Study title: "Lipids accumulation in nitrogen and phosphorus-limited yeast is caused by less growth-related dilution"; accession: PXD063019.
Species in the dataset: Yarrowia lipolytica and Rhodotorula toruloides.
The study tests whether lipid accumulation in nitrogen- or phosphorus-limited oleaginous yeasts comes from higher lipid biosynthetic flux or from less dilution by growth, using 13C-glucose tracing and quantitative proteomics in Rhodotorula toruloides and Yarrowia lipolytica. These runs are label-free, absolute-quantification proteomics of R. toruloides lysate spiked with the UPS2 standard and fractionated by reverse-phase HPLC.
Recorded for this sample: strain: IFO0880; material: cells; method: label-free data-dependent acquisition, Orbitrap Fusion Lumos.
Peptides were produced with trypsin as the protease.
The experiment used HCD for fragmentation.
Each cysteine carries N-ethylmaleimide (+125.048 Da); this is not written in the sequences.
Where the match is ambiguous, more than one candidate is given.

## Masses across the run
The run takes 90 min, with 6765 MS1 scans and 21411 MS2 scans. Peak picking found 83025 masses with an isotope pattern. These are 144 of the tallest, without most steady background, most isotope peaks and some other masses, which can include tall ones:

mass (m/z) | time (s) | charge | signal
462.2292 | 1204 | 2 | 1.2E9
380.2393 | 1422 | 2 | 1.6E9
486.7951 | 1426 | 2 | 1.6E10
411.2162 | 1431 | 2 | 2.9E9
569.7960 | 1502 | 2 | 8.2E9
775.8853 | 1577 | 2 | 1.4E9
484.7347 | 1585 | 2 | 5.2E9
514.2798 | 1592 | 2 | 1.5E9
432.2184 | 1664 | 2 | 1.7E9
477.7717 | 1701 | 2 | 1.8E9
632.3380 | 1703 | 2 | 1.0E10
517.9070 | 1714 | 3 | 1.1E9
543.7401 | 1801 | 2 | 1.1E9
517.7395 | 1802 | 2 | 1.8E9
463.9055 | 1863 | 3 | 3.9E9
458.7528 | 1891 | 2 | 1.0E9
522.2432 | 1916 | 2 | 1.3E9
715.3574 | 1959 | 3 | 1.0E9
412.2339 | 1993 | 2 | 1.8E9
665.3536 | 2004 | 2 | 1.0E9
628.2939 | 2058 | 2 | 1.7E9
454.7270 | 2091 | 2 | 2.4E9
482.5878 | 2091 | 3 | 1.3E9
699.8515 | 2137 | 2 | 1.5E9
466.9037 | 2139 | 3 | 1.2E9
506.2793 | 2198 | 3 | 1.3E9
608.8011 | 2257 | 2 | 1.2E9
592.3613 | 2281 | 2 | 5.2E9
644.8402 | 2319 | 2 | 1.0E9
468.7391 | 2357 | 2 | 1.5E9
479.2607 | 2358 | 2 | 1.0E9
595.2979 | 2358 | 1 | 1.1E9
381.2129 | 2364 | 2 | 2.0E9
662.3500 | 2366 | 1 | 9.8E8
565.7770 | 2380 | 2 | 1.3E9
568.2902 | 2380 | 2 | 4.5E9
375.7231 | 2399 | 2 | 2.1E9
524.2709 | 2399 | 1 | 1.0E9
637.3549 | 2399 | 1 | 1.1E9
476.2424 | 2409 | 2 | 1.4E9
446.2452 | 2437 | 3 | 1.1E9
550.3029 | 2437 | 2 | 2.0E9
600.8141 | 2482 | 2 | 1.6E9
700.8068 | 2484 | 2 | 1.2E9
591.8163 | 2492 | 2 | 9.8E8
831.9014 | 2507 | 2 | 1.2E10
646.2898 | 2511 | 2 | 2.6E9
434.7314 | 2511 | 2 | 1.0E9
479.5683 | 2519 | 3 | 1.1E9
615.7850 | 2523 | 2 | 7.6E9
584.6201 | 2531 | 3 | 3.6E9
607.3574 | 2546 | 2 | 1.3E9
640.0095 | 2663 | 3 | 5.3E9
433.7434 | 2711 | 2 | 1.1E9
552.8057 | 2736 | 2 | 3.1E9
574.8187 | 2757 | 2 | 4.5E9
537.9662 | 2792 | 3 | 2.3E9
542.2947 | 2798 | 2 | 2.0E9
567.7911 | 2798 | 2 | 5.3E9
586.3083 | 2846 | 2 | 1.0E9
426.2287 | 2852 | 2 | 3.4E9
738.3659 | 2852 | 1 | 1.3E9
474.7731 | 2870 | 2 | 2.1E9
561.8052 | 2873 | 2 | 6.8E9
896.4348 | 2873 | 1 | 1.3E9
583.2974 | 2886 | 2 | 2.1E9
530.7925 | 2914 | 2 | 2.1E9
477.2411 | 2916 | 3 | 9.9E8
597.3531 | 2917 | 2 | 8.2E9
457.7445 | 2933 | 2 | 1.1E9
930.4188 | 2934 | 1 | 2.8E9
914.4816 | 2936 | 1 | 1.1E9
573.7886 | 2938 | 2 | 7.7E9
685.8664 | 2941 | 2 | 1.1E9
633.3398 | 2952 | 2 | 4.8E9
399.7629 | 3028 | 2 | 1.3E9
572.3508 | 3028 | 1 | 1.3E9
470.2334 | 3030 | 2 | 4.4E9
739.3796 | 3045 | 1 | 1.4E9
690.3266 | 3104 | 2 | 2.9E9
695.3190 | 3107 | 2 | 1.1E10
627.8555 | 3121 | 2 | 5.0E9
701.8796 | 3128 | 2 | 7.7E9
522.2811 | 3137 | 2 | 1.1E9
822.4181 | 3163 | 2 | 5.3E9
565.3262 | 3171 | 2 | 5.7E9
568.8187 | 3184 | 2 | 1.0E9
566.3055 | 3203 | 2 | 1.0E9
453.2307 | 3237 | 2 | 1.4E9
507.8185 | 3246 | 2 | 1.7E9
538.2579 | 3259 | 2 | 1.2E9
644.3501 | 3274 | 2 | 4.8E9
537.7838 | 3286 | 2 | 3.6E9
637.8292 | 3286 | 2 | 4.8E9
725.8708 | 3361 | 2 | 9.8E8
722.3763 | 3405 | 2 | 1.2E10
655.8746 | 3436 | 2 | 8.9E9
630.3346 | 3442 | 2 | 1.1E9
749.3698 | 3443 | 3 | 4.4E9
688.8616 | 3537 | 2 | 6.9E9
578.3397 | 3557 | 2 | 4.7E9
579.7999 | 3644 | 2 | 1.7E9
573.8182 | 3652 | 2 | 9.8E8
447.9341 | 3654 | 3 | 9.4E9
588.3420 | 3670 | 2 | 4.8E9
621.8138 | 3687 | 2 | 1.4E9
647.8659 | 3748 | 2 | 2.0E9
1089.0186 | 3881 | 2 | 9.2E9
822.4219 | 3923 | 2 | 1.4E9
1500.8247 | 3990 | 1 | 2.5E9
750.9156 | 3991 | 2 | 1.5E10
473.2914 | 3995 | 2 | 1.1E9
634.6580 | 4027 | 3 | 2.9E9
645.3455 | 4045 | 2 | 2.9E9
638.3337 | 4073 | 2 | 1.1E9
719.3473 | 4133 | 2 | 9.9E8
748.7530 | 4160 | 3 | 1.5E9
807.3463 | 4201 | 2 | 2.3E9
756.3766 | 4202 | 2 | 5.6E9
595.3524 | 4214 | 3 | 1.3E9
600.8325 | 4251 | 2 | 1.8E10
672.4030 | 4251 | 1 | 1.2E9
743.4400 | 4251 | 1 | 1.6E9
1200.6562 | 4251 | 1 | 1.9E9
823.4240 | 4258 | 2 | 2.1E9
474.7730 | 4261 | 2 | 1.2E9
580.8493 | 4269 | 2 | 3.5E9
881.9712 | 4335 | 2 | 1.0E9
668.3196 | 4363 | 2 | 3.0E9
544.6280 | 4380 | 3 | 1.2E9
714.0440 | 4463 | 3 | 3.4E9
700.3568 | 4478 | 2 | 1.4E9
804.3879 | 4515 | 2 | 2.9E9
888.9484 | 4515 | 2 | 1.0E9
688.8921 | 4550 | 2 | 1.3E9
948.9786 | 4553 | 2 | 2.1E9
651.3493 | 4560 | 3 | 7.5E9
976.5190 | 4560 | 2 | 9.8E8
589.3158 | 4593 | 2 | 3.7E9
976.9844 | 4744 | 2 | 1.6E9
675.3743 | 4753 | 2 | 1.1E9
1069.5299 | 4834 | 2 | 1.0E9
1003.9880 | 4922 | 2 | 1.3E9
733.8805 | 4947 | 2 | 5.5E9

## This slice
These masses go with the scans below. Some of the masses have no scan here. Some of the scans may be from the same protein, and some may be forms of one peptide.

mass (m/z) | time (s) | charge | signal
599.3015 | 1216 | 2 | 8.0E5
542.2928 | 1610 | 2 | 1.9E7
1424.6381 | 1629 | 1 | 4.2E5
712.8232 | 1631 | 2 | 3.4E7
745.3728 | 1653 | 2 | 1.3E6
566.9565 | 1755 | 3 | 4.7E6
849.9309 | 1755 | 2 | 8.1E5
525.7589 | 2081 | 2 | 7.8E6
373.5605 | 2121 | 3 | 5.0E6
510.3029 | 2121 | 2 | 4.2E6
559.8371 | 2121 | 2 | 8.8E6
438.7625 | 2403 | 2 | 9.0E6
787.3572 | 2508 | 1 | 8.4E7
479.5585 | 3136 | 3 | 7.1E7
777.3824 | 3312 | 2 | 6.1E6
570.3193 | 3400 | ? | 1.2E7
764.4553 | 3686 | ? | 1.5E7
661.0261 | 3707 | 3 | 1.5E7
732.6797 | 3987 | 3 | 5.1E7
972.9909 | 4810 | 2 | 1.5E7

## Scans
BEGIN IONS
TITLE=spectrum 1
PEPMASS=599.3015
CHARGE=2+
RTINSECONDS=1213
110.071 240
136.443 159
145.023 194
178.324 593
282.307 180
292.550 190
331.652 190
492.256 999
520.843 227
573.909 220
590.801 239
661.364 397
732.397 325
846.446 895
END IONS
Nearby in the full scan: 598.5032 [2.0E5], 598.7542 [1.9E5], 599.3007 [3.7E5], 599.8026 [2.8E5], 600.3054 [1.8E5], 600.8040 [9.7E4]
Peptide call: DVHNAGSGLTAR - high
Annotated peaks: 492.26 y10^2+, 846.45 y9, 661.36 y7, 732.40 y8, 110.07 imm H, 590.80 p-17^2+

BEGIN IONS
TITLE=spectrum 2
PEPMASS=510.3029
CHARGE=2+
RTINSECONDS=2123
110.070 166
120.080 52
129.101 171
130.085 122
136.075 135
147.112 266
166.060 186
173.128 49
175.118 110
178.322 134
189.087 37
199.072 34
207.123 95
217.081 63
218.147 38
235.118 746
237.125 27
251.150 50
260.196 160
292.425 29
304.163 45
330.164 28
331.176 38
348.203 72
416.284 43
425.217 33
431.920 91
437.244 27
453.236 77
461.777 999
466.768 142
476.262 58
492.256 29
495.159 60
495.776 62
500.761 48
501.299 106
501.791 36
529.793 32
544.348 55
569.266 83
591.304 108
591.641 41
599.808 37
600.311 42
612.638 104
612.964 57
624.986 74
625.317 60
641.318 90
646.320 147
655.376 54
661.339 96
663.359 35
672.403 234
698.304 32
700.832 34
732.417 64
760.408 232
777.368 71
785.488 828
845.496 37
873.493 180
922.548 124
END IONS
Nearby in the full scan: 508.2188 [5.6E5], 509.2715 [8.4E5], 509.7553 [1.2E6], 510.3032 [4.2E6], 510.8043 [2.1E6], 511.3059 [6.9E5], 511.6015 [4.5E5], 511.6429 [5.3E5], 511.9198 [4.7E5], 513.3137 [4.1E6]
Peptide call: PHIQQGVLK - very high
Annotated peaks: 461.78 y8^2+, 785.49 y7, 235.12 b2, 147.11 y1, 672.40 y6, 760.41 b7, 873.49 b8, 129.10 y1-18, 110.07 imm H, 260.20 y2, 922.55 y8, 130.09 y1-17, 501.30 p-18^2+, 661.34 b6, 207.12 a2, 348.20 b3, 732.42 a7, 476.26 b4, 544.35 y5, 655.38 y6-17, 251.15 int HI, 416.28 y4, 331.18 b6^2+, 845.50 a8, 501.79 p-17^2+, 437.24 b8^2+

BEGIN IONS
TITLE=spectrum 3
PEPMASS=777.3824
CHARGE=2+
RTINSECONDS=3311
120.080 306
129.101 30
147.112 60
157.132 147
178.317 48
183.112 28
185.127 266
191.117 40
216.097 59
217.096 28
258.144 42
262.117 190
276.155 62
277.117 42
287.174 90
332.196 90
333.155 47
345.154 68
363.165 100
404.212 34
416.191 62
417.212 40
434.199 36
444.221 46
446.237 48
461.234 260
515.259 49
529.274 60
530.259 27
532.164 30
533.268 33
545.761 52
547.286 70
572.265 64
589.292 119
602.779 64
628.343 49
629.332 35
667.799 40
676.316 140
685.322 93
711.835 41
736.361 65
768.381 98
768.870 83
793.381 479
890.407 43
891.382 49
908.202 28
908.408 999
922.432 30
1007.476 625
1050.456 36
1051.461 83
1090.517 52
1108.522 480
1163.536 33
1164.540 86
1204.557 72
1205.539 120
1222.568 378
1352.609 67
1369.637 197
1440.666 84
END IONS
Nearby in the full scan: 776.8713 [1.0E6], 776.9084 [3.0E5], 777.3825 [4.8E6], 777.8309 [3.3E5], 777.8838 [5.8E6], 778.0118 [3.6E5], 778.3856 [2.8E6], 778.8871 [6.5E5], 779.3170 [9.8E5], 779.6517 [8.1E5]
Peptide call: IAFNTVDGFQGQEK - very high
Annotated peaks: 908.41 y8, 1007.48 y9, 1108.52 y10, 793.38 y7, 1222.57 y11, 120.08 imm F, 185.13 b2, 461.23 y4, 1369.64 y12, 262.12 int FN, 157.13 a2, 676.32 y12-18^2+, 1205.54 y11-17, 589.29 y5, 363.17 int FNT, 768.38 p-18^2+, 685.32 y12^2+, 332.20 b3, 1440.67 y13, 768.87 p-17^2+, 1204.56 y11-18, 547.29 b5, 345.15 int FNT-18, 1352.61 y12-17, 736.36 y6, 572.27 y5-17, 602.78 y11-18^2+, 276.16 y2, 147.11 y1, 529.27 b5-18, 216.10 int NT, 1090.52 y10-18, 545.76 y10-18^2+, 891.38 y8-17, 628.34 b6-18, 446.24 b4, 333.16 int AFN, 258.14 y2-18, 711.84 y13-18^2+, 434.20 int AFNT, 629.33 b6-17, 404.21 y3, 129.10 y1-18, 530.26 b5-17

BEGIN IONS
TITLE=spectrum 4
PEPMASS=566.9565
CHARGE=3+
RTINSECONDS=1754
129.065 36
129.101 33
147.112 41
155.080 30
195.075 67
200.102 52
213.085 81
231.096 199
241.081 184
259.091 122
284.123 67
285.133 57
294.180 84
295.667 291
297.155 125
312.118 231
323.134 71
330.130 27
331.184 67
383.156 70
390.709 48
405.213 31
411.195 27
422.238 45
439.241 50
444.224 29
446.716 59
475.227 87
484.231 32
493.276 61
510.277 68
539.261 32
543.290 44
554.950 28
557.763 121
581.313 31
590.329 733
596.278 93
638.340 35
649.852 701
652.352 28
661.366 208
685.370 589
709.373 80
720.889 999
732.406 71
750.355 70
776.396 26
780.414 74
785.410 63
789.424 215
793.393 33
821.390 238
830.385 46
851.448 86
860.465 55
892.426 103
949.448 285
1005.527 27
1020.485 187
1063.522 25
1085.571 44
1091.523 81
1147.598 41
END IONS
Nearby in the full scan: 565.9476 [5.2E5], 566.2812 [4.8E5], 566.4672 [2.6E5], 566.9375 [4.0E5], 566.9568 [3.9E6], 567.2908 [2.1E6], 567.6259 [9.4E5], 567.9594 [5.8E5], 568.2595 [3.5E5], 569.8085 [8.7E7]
Peptide call: EQ(deam)AAGRPGAAGAAPAQFK - very high
Annotated peaks: 720.89 y16^2+, 590.33 y5, 649.85 y14^2+, 685.37 y15^2+, 295.67 y5^2+, 949.45 b11-18, 821.39 b9-18, 312.12 b3-18, 789.42 y8, 661.37 y6, 231.10 a2, 1020.49 b12-18, 241.08 b2-18, 297.16 int PAQ, 259.09 b2, 892.43 b10-18, 596.28 b6-18, 475.23 b11-18^2+, 294.18 y2, 1091.52 b13-18, 732.41 y7, 750.36 b8-18, 383.16 b4-18, 331.18 y6^2+, 785.41 y17^2+, 493.28 y4, 446.72 b10-18^2+, 860.47 y9, 200.10 int AQ, 422.24 y3, 543.29 y12^2+, 1085.57 y12, 147.11 y1, 129.07 int AG, 129.10 y1-18, 484.23 b11^2+, 405.21 y3-17, 155.08 int PG, 444.22 int PAQF, 330.13 b3, 411.20 b9-18^2+

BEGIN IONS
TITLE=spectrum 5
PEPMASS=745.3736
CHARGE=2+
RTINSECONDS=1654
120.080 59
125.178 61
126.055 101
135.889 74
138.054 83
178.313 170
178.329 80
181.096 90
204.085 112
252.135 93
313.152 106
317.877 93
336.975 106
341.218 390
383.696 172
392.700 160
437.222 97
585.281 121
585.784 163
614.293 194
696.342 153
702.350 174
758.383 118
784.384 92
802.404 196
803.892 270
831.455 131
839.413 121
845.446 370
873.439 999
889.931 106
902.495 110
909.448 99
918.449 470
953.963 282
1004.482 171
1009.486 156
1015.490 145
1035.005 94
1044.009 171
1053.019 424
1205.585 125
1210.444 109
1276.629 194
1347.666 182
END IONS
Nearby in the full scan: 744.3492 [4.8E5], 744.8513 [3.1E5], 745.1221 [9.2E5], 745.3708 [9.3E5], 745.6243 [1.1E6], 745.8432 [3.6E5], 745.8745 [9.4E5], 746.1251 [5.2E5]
Peptide call: no confident match

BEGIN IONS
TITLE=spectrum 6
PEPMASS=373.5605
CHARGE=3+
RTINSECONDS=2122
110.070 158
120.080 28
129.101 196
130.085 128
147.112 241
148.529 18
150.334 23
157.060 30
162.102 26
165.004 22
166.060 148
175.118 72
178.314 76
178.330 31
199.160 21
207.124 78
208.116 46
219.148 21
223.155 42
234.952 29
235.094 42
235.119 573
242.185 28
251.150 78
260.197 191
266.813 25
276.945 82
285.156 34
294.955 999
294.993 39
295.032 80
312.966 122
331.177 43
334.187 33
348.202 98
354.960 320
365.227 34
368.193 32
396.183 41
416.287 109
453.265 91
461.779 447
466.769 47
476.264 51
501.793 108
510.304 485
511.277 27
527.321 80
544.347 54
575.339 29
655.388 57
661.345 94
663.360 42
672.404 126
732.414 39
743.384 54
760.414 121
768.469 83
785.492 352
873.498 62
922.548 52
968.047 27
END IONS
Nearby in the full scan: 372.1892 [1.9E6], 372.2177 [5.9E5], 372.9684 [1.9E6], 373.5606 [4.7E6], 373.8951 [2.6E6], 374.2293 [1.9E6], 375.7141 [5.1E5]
Relative to scan 2, the neutral mass is about 99.07 Da heavier. The two peak together, so the shorter may have broken off the longer in the ion source. The peaks in common include that scan's y1, y2, y4, y5, y6, y7, y8 and y8^2+. Shifted by that mass: scan 2's b2 to 334.19 (b3 here), b6 to 760.41 (b7 here).
Peptide call: VPHIQQGVLK - very high
Annotated peaks: 235.12 int PH, 510.30 y9^2+, 461.78 y8^2+, 785.49 y7, 147.11 y1, 129.10 y1-18, 260.20 y2, 110.07 imm H, 130.09 y1-17, 672.40 y6, 760.41 b7, 416.29 y4, 501.79 y9-17^2+, 348.20 int PHI, 661.35 int PHIQQG, 453.27 y8-17^2+, 768.47 y7-17, 527.32 y5-17, 251.15 int HI, 207.12 int PH-28, 544.35 y5, 743.38 b7-17, 922.55 y8, 476.26 int PHIQ, 223.16 int HI-28, 732.41 a7, 285.16 int QGV, 334.19 b3, 242.19 y2-18

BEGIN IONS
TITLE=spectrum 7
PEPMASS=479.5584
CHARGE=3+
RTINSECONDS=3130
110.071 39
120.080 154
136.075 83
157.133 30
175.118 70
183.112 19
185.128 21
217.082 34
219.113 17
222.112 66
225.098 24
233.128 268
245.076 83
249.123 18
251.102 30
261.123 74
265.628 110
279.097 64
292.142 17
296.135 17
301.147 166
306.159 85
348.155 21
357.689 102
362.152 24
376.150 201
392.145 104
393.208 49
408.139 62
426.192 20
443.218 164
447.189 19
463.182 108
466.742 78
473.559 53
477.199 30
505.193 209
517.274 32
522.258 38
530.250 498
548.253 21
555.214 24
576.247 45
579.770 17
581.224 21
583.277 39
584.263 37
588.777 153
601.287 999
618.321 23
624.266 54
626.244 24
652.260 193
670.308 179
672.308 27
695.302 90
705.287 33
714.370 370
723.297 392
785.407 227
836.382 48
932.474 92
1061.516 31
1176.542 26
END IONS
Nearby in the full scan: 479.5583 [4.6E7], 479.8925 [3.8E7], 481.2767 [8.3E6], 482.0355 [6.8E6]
Peptide call: PYDEFAIASHMR - very high
Annotated peaks: 601.29 y5, 530.25 y4, 723.30 b6, 714.37 y6, 233.13 a2, 785.41 y7, 505.19 b4, 376.15 b3, 652.26 b5, 670.31 y11^2+, 301.15 y5^2+, 443.22 y3, 120.08 imm F, 588.78 y10^2+, 265.63 y4^2+, 463.18 int DEFA, 392.15 int DEF, 357.69 y6^2+, 932.47 y8, 695.30 a6, 306.16 y2, 136.08 imm Y, 245.08 int DE, 466.74 y8^2+, 261.12 b2, 175.12 y1, 222.11 y3^2+, 279.10 int YD, 408.14 int YDE, 624.27 a5, 473.56 p-18^3+, 393.21 y7^2+, 836.38 b7, 583.28 y5-18, 110.07 imm H, 522.26 y9-18^2+, 584.26 y5-17, 217.08 int DE-28, 705.29 b6-18, 1061.52 y9, 251.10 int YD-28, 157.13 int AI-28, 477.20 a4, 1176.54 y10, 225.10 int SH, 185.13 int AI, 348.16 a3, 426.19 y3-17, 296.14 int ASH, 292.14 y5-18^2+, 579.77 y10-18^2+, 219.11 int FA

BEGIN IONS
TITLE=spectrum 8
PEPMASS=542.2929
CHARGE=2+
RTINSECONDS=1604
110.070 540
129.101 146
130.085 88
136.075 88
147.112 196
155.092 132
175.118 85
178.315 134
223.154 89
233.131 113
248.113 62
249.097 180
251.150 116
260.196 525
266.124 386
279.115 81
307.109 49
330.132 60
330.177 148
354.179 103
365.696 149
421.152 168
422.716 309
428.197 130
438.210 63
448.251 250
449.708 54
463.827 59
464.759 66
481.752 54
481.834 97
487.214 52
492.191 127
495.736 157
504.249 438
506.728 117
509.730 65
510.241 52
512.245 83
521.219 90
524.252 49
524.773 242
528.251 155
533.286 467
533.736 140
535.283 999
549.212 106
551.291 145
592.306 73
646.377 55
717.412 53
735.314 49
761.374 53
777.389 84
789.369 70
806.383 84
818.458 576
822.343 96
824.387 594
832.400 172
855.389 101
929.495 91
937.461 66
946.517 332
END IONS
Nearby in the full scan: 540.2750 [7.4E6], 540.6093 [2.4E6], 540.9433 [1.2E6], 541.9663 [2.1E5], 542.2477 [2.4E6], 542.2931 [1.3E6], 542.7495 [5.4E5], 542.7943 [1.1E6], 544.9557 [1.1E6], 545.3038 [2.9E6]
Peptide call: HQTAISADLK - very high
Annotated peaks: 824.39 b8, 818.46 y8, 110.07 imm H, 260.20 y2, 533.29 y5, 266.12 b2, 946.52 y9, 147.11 y1, 249.10 b2-17, 129.10 y1-18, 551.29 b5, 929.50 y9-17, 130.09 y1-17, 806.38 b8-18, 464.76 y9-18^2+, 937.46 b9, 438.21 b4, 248.11 b2-18, 646.38 y6, 717.41 y7

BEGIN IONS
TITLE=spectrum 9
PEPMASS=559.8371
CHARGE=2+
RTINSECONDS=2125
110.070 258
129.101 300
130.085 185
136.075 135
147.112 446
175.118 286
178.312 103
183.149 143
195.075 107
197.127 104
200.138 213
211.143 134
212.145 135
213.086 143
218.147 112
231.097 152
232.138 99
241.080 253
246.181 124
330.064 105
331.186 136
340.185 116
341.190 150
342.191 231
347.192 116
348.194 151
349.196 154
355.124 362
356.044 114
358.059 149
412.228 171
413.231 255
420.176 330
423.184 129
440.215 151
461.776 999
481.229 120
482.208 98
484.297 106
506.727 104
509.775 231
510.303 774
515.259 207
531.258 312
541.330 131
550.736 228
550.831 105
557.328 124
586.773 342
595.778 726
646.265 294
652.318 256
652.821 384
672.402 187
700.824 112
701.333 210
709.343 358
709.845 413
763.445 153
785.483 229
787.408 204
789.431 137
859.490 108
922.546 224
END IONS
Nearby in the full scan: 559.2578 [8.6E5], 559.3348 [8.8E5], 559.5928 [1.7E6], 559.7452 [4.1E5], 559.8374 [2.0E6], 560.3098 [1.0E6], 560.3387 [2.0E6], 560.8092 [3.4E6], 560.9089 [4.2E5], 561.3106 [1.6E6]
The same neutral mass as scan 6, at another charge and at about the same time. Recurring here: scan 6's y1, y6, y7, y8, y8^2+ and y9^2+.
Peptide call: VPHIQQGVLK - very high
Annotated peaks: 461.78 y8^2+, 510.30 y9^2+, 147.11 y1, 129.10 y1-18, 110.07 imm H, 785.48 y7, 922.55 y8, 672.40 y6, 130.09 y1-17, 557.33 b5-18, 859.49 b8, 550.83 p-18^2+, 197.13 b2

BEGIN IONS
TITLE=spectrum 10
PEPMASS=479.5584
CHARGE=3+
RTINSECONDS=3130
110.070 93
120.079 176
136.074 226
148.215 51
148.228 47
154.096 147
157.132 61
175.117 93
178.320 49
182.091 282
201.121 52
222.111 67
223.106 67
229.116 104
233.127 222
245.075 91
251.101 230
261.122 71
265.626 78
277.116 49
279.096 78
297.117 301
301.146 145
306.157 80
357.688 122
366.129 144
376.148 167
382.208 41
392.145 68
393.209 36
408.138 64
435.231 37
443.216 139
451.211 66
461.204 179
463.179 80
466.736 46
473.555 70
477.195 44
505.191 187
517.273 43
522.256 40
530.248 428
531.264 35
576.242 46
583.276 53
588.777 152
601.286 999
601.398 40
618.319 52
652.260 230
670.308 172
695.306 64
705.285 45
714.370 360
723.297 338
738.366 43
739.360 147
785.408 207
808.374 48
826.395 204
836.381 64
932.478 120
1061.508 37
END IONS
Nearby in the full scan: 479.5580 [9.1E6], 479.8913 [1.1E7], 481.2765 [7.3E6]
The same precursor as scan 7 and at about the same time. The peaks in common include scan 7's y6^2+, y7, y7^2+, y8, y8^2+, y9, y10^2+ and y11^2+.
Peptide call: PYDEFAIASHMR - very high
Annotated peaks: 601.29 y5, 530.25 y4, 714.37 y6, 723.30 b6, 652.26 b5, 251.10 int YD-28, 136.07 imm Y, 233.13 a2, 785.41 y7, 505.19 b4, 120.08 imm F, 670.31 y11^2+, 376.15 b3, 588.78 y10^2+, 301.15 y5^2+, 443.22 y3, 357.69 y6^2+, 932.48 y8, 110.07 imm H, 175.12 y1, 245.08 int DE, 463.18 int DEFA, 306.16 y2, 279.10 int YD, 265.63 y4^2+, 261.12 b2, 473.56 p-18^3+, 392.15 int DEF, 222.11 y3^2+, 408.14 int YDE, 836.38 b7, 695.31 a6, 583.28 y5-18, 277.12 int EF, 466.74 y8^2+, 705.29 b6-18, 477.20 a4, 522.26 y9-18^2+, 1061.51 y9, 393.21 y7^2+, 531.26 y9^2+

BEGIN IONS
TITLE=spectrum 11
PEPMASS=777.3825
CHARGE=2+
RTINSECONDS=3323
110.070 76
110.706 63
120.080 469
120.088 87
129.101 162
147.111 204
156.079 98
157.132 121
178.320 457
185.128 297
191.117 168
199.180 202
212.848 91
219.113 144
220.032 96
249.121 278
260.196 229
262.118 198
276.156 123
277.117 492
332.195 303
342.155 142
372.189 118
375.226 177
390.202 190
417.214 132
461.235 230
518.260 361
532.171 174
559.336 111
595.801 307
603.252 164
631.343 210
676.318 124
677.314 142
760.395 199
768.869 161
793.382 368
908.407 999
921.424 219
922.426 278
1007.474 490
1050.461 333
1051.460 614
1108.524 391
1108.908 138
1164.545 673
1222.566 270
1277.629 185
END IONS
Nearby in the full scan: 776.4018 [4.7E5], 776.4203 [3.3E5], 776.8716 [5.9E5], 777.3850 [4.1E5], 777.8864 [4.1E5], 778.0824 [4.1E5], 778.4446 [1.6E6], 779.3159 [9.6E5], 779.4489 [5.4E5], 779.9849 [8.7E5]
The same precursor as scan 3 and at about the same time. Recurring here: scan 3's y1, y2, y4, y7, y8, y9, y10 and y11.
Peptide call: IAFNTVDGFQGQEK - very high
Annotated peaks: 908.41 y8, 1007.47 y9, 120.08 imm F, 1108.52 y10, 793.38 y7, 332.20 b3, 185.13 b2, 1222.57 y11, 461.24 y4, 147.11 y1, 129.10 y1-18, 768.87 p-17^2+, 676.32 y12-18^2+, 276.16 y2, 157.13 a2

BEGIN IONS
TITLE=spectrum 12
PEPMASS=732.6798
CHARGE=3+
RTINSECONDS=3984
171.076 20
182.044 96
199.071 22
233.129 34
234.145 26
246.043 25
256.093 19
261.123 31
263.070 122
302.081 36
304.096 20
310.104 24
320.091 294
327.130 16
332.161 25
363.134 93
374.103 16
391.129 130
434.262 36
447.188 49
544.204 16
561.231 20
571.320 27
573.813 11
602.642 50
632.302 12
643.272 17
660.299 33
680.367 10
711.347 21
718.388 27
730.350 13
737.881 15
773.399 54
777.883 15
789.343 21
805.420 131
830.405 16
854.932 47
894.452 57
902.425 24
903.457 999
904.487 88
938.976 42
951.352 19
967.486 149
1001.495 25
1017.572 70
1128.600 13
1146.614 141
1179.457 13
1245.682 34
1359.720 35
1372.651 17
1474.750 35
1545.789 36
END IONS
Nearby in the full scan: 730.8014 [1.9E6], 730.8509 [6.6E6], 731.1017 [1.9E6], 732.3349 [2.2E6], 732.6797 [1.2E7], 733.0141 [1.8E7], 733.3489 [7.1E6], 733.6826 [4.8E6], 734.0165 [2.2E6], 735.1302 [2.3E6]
Peptide call: DM(ox)GAPYADNVELVSFHSISK - very high
Annotated peaks: 903.46 y16^2+, 320.09 b3, 967.49 y18^2+, 1146.61 y10, 805.42 y7, 391.13 b4, 263.07 b2, 363.13 a4, 904.49 y8, 1017.57 y9, 894.45 y16-18^2+, 773.40 y14^2+, 447.19 int PYAD, 854.93 y15^2+, 938.98 y17^2+, 434.26 y4, 1545.79 y14, 302.08 b3-18, 1474.75 y13, 1359.72 y12, 233.13 int PY-28, 1245.68 y11, 660.30 int PYADNV, 261.12 int PY, 718.39 y6, 571.32 y5, 234.15 y2, 332.16 int APY, 199.07 b2-64, 711.35 p-64^3+, 561.23 int PYADN, 256.09 b3-64, 951.35 b9, 327.13 b4-64, 737.88 y13^2+, 1128.60 y10-18, 1179.46 b11, 573.81 y10^2+, 680.37 y12^2+

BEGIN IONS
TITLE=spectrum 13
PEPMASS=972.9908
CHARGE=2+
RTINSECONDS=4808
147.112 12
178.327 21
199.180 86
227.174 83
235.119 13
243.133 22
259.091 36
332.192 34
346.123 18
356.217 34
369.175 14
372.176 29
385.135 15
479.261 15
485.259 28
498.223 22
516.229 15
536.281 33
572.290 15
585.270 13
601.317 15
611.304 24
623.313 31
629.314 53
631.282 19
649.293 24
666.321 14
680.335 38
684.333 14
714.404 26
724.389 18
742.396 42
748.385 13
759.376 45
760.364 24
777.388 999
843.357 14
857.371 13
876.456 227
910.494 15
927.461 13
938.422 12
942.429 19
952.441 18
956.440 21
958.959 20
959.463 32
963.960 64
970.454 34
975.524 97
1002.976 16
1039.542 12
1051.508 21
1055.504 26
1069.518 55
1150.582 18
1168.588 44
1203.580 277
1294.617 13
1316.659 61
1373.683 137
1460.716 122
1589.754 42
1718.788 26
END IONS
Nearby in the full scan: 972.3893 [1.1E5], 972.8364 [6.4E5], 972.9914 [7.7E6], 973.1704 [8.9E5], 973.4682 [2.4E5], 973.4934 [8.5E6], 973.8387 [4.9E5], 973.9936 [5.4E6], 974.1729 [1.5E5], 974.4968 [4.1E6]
Peptide call: LLEESGLCVVPGSGFGQK - very high
Annotated peaks: 777.39 y8, 1203.58 y11, 876.46 y9, 1373.68 y13, 1460.72 y14, 975.52 y10, 199.18 a2, 227.17 b2, 1316.66 y12, 1069.52 b9, 629.31 b6, 759.38 y8-18, 1168.59 b10, 1589.75 y15, 742.40 b7, 680.34 y7, 259.09 int EE, 970.45 b8, 356.22 b3, 332.19 y3, 536.28 y5, 623.31 y6, 372.18 int LEE, 485.26 b4, 1718.79 y16, 714.40 a7, 760.36 y8-17, 611.30 b6-18, 243.13 int LE, 1051.51 b9-18, 724.39 b7-18, 952.44 b8-18, 1150.58 b10-18, 346.12 int EES, 601.32 a6, 479.26 y4, 572.29 b5, 147.11 y1

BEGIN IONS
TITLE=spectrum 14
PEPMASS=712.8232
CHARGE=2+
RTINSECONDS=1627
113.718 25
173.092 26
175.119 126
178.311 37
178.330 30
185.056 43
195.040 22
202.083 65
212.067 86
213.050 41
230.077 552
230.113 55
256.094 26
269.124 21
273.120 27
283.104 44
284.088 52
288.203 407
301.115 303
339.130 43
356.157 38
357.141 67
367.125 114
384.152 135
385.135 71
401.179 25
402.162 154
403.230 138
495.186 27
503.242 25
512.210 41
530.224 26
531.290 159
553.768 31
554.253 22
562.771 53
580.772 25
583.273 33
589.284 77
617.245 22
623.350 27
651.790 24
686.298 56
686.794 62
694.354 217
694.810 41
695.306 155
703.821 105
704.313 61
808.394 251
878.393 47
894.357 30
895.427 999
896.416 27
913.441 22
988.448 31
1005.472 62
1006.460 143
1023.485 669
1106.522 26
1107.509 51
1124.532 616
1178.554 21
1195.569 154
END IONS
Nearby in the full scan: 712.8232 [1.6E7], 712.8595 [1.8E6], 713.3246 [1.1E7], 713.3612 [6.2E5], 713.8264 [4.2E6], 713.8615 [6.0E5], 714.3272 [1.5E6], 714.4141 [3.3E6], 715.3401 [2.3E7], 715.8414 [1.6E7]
Peptide call: DNATQSNYQDIR - very high
Annotated peaks: 895.43 y7, 1023.49 y8, 1124.53 y9, 230.08 b2, 288.20 y2, 301.12 b3, 808.39 y6, 694.35 y5, 531.29 y4, 1195.57 y10, 402.16 b4, 1006.46 y8-17, 403.23 y3, 384.15 b4-18, 175.12 y1, 703.82 p-18^2+, 212.07 b2-18, 589.28 y10-18^2+, 385.14 b4-17, 202.08 a2, 1005.47 y8-18, 704.31 p-17^2+, 230.11 int TQ, 562.77 y9^2+, 284.09 b3-17, 1107.51 y9-17, 878.39 y7-17, 283.10 b3-18, 512.21 b5-18, 213.05 b2-17, 553.77 y9-18^2+, 894.36 b8, 273.12 a3, 173.09 int AT, 1106.52 y9-18, 530.22 b5, 503.24 y8-18^2+, 554.25 y9-17^2+, 1178.55 y10-17

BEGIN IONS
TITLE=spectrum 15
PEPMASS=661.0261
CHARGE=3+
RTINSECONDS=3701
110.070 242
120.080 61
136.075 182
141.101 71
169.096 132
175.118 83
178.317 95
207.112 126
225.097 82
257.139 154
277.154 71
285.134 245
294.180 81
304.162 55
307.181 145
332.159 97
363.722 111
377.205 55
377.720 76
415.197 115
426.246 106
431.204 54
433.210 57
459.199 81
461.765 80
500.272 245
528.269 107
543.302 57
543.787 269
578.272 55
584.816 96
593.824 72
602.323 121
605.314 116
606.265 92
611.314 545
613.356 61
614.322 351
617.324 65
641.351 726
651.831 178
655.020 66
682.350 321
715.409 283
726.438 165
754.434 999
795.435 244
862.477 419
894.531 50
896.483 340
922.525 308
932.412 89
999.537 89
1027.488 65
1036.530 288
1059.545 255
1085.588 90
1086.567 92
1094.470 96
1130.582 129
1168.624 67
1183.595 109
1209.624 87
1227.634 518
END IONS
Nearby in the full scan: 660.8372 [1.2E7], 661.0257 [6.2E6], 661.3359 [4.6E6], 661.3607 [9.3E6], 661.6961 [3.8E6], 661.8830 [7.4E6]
Peptide call: QRGWIIPAYTLAPHTEK - very high
Annotated peaks: 754.43 b6, 641.35 b5, 611.31 y5, 1227.63 y11, 614.32 y11^2+, 896.48 y8, 682.35 y6, 922.53 b8, 1059.55 y9, 500.27 a4, 795.44 y7, 110.07 imm H, 136.08 imm Y, 726.44 a6, 169.10 int PA, 1130.58 y10, 605.31 y11-18^2+, 528.27 b4, 426.25 b7^2+, 332.16 int PAY, 584.82 b10-18^2+, 1085.59 b9, 1209.62 y11-18, 461.77 b8^2+, 377.72 b6^2+, 593.82 b10^2+, 141.10 int PA-28, 1168.62 b10-18, 655.02 p-18^3+, 613.36 a5, 543.30 b9^2+, 433.21 int PAYT, 377.21 y3, 894.53 a8

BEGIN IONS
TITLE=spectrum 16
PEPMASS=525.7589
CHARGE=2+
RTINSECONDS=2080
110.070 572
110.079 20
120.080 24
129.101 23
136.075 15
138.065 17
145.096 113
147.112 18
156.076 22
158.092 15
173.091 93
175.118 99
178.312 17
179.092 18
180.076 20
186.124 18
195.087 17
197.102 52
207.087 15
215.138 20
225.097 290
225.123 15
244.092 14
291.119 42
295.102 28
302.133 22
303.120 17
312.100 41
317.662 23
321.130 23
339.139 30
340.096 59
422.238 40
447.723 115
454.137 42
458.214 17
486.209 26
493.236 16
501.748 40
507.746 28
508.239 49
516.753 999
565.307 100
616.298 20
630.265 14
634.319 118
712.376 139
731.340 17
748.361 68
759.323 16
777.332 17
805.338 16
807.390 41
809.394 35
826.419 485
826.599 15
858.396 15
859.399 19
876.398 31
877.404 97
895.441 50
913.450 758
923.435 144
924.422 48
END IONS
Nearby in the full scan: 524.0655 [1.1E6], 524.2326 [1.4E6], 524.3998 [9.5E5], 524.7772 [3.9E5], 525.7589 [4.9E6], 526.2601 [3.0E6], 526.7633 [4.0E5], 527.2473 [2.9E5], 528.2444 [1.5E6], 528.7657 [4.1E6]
Peptide call: HSNFGSFVR - very high
Annotated peaks: 516.75 p-18^2+, 913.45 y8, 110.07 imm H, 826.42 y7, 225.10 b2, 712.38 y6, 565.31 y5, 175.12 y1, 197.10 a2, 895.44 y8-18, 809.39 y7-17, 876.40 b8, 339.14 b3, 486.21 b4, 120.08 imm F, 321.13 b3-18, 777.33 b7, 458.21 a4, 759.32 b7-18, 158.09 y1-17, 207.09 b2-18, 858.40 b8-18, 630.27 b6

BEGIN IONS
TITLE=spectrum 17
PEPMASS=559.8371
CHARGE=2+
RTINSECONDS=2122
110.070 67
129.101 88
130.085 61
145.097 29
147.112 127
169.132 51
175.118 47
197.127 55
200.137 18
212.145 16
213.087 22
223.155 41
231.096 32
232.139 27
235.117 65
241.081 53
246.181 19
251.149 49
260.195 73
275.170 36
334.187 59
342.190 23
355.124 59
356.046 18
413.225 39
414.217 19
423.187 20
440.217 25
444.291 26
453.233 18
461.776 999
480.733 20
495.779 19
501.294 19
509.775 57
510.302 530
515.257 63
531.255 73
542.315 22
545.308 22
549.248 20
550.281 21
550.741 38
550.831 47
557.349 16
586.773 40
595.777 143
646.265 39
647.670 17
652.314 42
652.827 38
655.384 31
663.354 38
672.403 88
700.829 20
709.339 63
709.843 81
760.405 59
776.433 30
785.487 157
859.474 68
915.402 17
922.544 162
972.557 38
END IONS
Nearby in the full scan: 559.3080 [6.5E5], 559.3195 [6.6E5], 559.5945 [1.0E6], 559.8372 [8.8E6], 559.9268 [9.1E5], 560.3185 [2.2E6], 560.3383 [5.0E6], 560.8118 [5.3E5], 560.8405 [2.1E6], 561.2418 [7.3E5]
The same precursor as scan 9 and at about the same time. The peaks in common include that scan's b2, b8, y1, y6, y7, y8, y8^2+ and y9^2+.
Peptide call: VPHIQQGVLK - very high
Annotated peaks: 461.78 y8^2+, 510.30 y9^2+, 922.54 y8, 785.49 y7, 147.11 y1, 672.40 y6, 129.10 y1-18, 260.20 y2, 859.47 b8, 110.07 imm H, 235.12 int PH, 130.09 y1-17, 760.41 b7, 334.19 b3, 197.13 b2, 169.13 a2, 251.15 int HI, 550.83 p-18^2+, 223.16 int HI-28, 972.56 b9

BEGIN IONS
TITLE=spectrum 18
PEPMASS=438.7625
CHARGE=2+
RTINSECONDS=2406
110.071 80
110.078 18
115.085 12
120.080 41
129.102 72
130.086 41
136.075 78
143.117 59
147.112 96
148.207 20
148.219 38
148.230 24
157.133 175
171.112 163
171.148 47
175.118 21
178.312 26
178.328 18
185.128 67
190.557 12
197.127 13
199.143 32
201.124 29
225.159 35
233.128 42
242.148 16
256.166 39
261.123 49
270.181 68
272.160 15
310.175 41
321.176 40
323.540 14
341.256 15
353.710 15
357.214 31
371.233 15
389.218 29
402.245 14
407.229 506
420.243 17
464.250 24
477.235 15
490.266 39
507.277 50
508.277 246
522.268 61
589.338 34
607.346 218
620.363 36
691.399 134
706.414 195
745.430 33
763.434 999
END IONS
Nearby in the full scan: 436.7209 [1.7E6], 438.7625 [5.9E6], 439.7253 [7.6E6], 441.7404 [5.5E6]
Peptide call: IGVVTPYK - very high
Annotated peaks: 763.43 y7, 407.23 y3, 508.28 y4, 607.35 y5, 706.41 y6, 171.11 b2, 147.11 y1, 136.08 imm Y, 129.10 y1-18, 270.18 b3, 143.12 a2, 261.12 int PY, 171.15 int VV-28, 233.13 int PY-28, 310.18 y2, 130.09 y1-17, 490.27 y4-18, 256.17 int GVV, 589.34 y5-18, 745.43 y7-18, 199.14 int VV, 357.21 int GVVT, 389.22 y3-18, 201.12 int VT, 353.71 y6^2+

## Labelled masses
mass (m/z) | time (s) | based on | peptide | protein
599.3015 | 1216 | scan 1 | DVHNAGSGLTAR | BY PROTMAP: gi|472585646|gb|EMS23197.1| tRNA-splicing endonuclease [Rhodosporidium toruloides NP11] gi|647400666|emb|CDR46333.1| RHTO0S12e03224g1_1 [Rhodosporidium toruloides] (A0A0K3CQG7)
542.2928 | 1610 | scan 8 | HQTAISADLK | FGENESH: predicted gene_10.100 protein (A0A0K3CL37)
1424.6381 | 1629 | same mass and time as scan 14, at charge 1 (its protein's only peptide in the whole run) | DNATQSNYQDIR | Peptidase family M1-domain containing protein (A0A2S9ZYN5) (rests on one peptide)
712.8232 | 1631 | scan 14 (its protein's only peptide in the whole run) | DNATQSNYQDIR | Peptidase family M1-domain containing protein (A0A2S9ZYN5) (rests on one peptide)
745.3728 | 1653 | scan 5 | not assigned | -
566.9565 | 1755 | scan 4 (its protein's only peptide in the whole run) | EQ(deam)AAGRPGAAGAAPAQFK | Ras family-domain containing protein (A0A2T0A586) (rests on one peptide)
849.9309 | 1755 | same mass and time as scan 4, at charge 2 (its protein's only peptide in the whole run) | EQ(deam)AAGRPGAAGAAPAQFK | Ras family-domain containing protein (A0A2T0A586) (rests on one peptide)
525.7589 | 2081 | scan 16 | HSNFGSFVR | FGENESH: predicted gene_10.100 protein (A0A0K3CL37)
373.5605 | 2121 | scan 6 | VPHIQQGVLK | FGENESH: predicted gene_10.100 protein (A0A0K3CL37)
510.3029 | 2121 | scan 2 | PHIQQGVLK | FGENESH: predicted gene_10.100 protein (A0A0K3CL37)
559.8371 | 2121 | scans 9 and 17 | VPHIQQGVLK | FGENESH: predicted gene_10.100 protein (A0A0K3CL37)
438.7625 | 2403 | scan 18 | IGVVTPYK | BY PROTMAP: gi|472585646|gb|EMS23197.1| tRNA-splicing endonuclease [Rhodosporidium toruloides NP11] gi|647400666|emb|CDR46333.1| RHTO0S12e03224g1_1 [Rhodosporidium toruloides] (A0A0K3CQG7)
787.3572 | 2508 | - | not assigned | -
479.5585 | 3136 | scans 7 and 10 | PYDEFAIASHMR | Glutamate decarboxylase (A0A2S9ZZK6)
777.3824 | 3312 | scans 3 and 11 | IAFNTVDGFQGQEK | BY PROTMAP: gi|472585646|gb|EMS23197.1| tRNA-splicing endonuclease [Rhodosporidium toruloides NP11] gi|647400666|emb|CDR46333.1| RHTO0S12e03224g1_1 [Rhodosporidium toruloides] (A0A0K3CQG7)
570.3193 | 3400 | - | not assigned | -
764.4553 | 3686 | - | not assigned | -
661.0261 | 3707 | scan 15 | QRGWIIPAYTLAPHTEK | Glutamate decarboxylase (A0A2S9ZZK6)
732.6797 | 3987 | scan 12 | DM(ox)GAPYADNVELVSFHSISK | Glutamate pyruvate transaminase (A0A0K3CM97)
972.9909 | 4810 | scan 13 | LLEESGLCVVPGSGFGQK | Glutamate pyruvate transaminase (A0A0K3CM97)

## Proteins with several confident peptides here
- Scans 1, 3, 11 and 18: 3 peptides of BY PROTMAP: gi|472585646|gb|EMS23197.1| tRNA-splicing endonuclease [Rhodosporidium toruloides NP11] gi|647400666|emb|CDR46333.1| RHTO0S12e03224g1_1 [Rhodosporidium toruloides] (FGENESH: predicted gene_14.131, A0A0K3CQG7). These scans cover residues 1331-1342, 1806-1813 and 1835-1848 of its 2046 residues.
- Scans 2, 6, 8, 9, 16 and 17: 4 peptides of FGENESH: predicted gene_10.100 protein (FGENESH: predicted gene_10.100, A0A0K3CL37). These scans cover residues 101-109, 119-128 and 194-203 of its 730 residues.
- Scans 7, 10 and 15: 2 peptides of Glutamate decarboxylase (AAT19DRAFT_10722, A0A2S9ZZK6). These scans cover residues 446-474 of its 560 residues.
- Scans 12 and 13: 2 peptides of Glutamate pyruvate transaminase (FGENESH: predicted gene_10.293, A0A0K3CM97). These scans cover residues 332-351 and 480-497 of its 531 residues.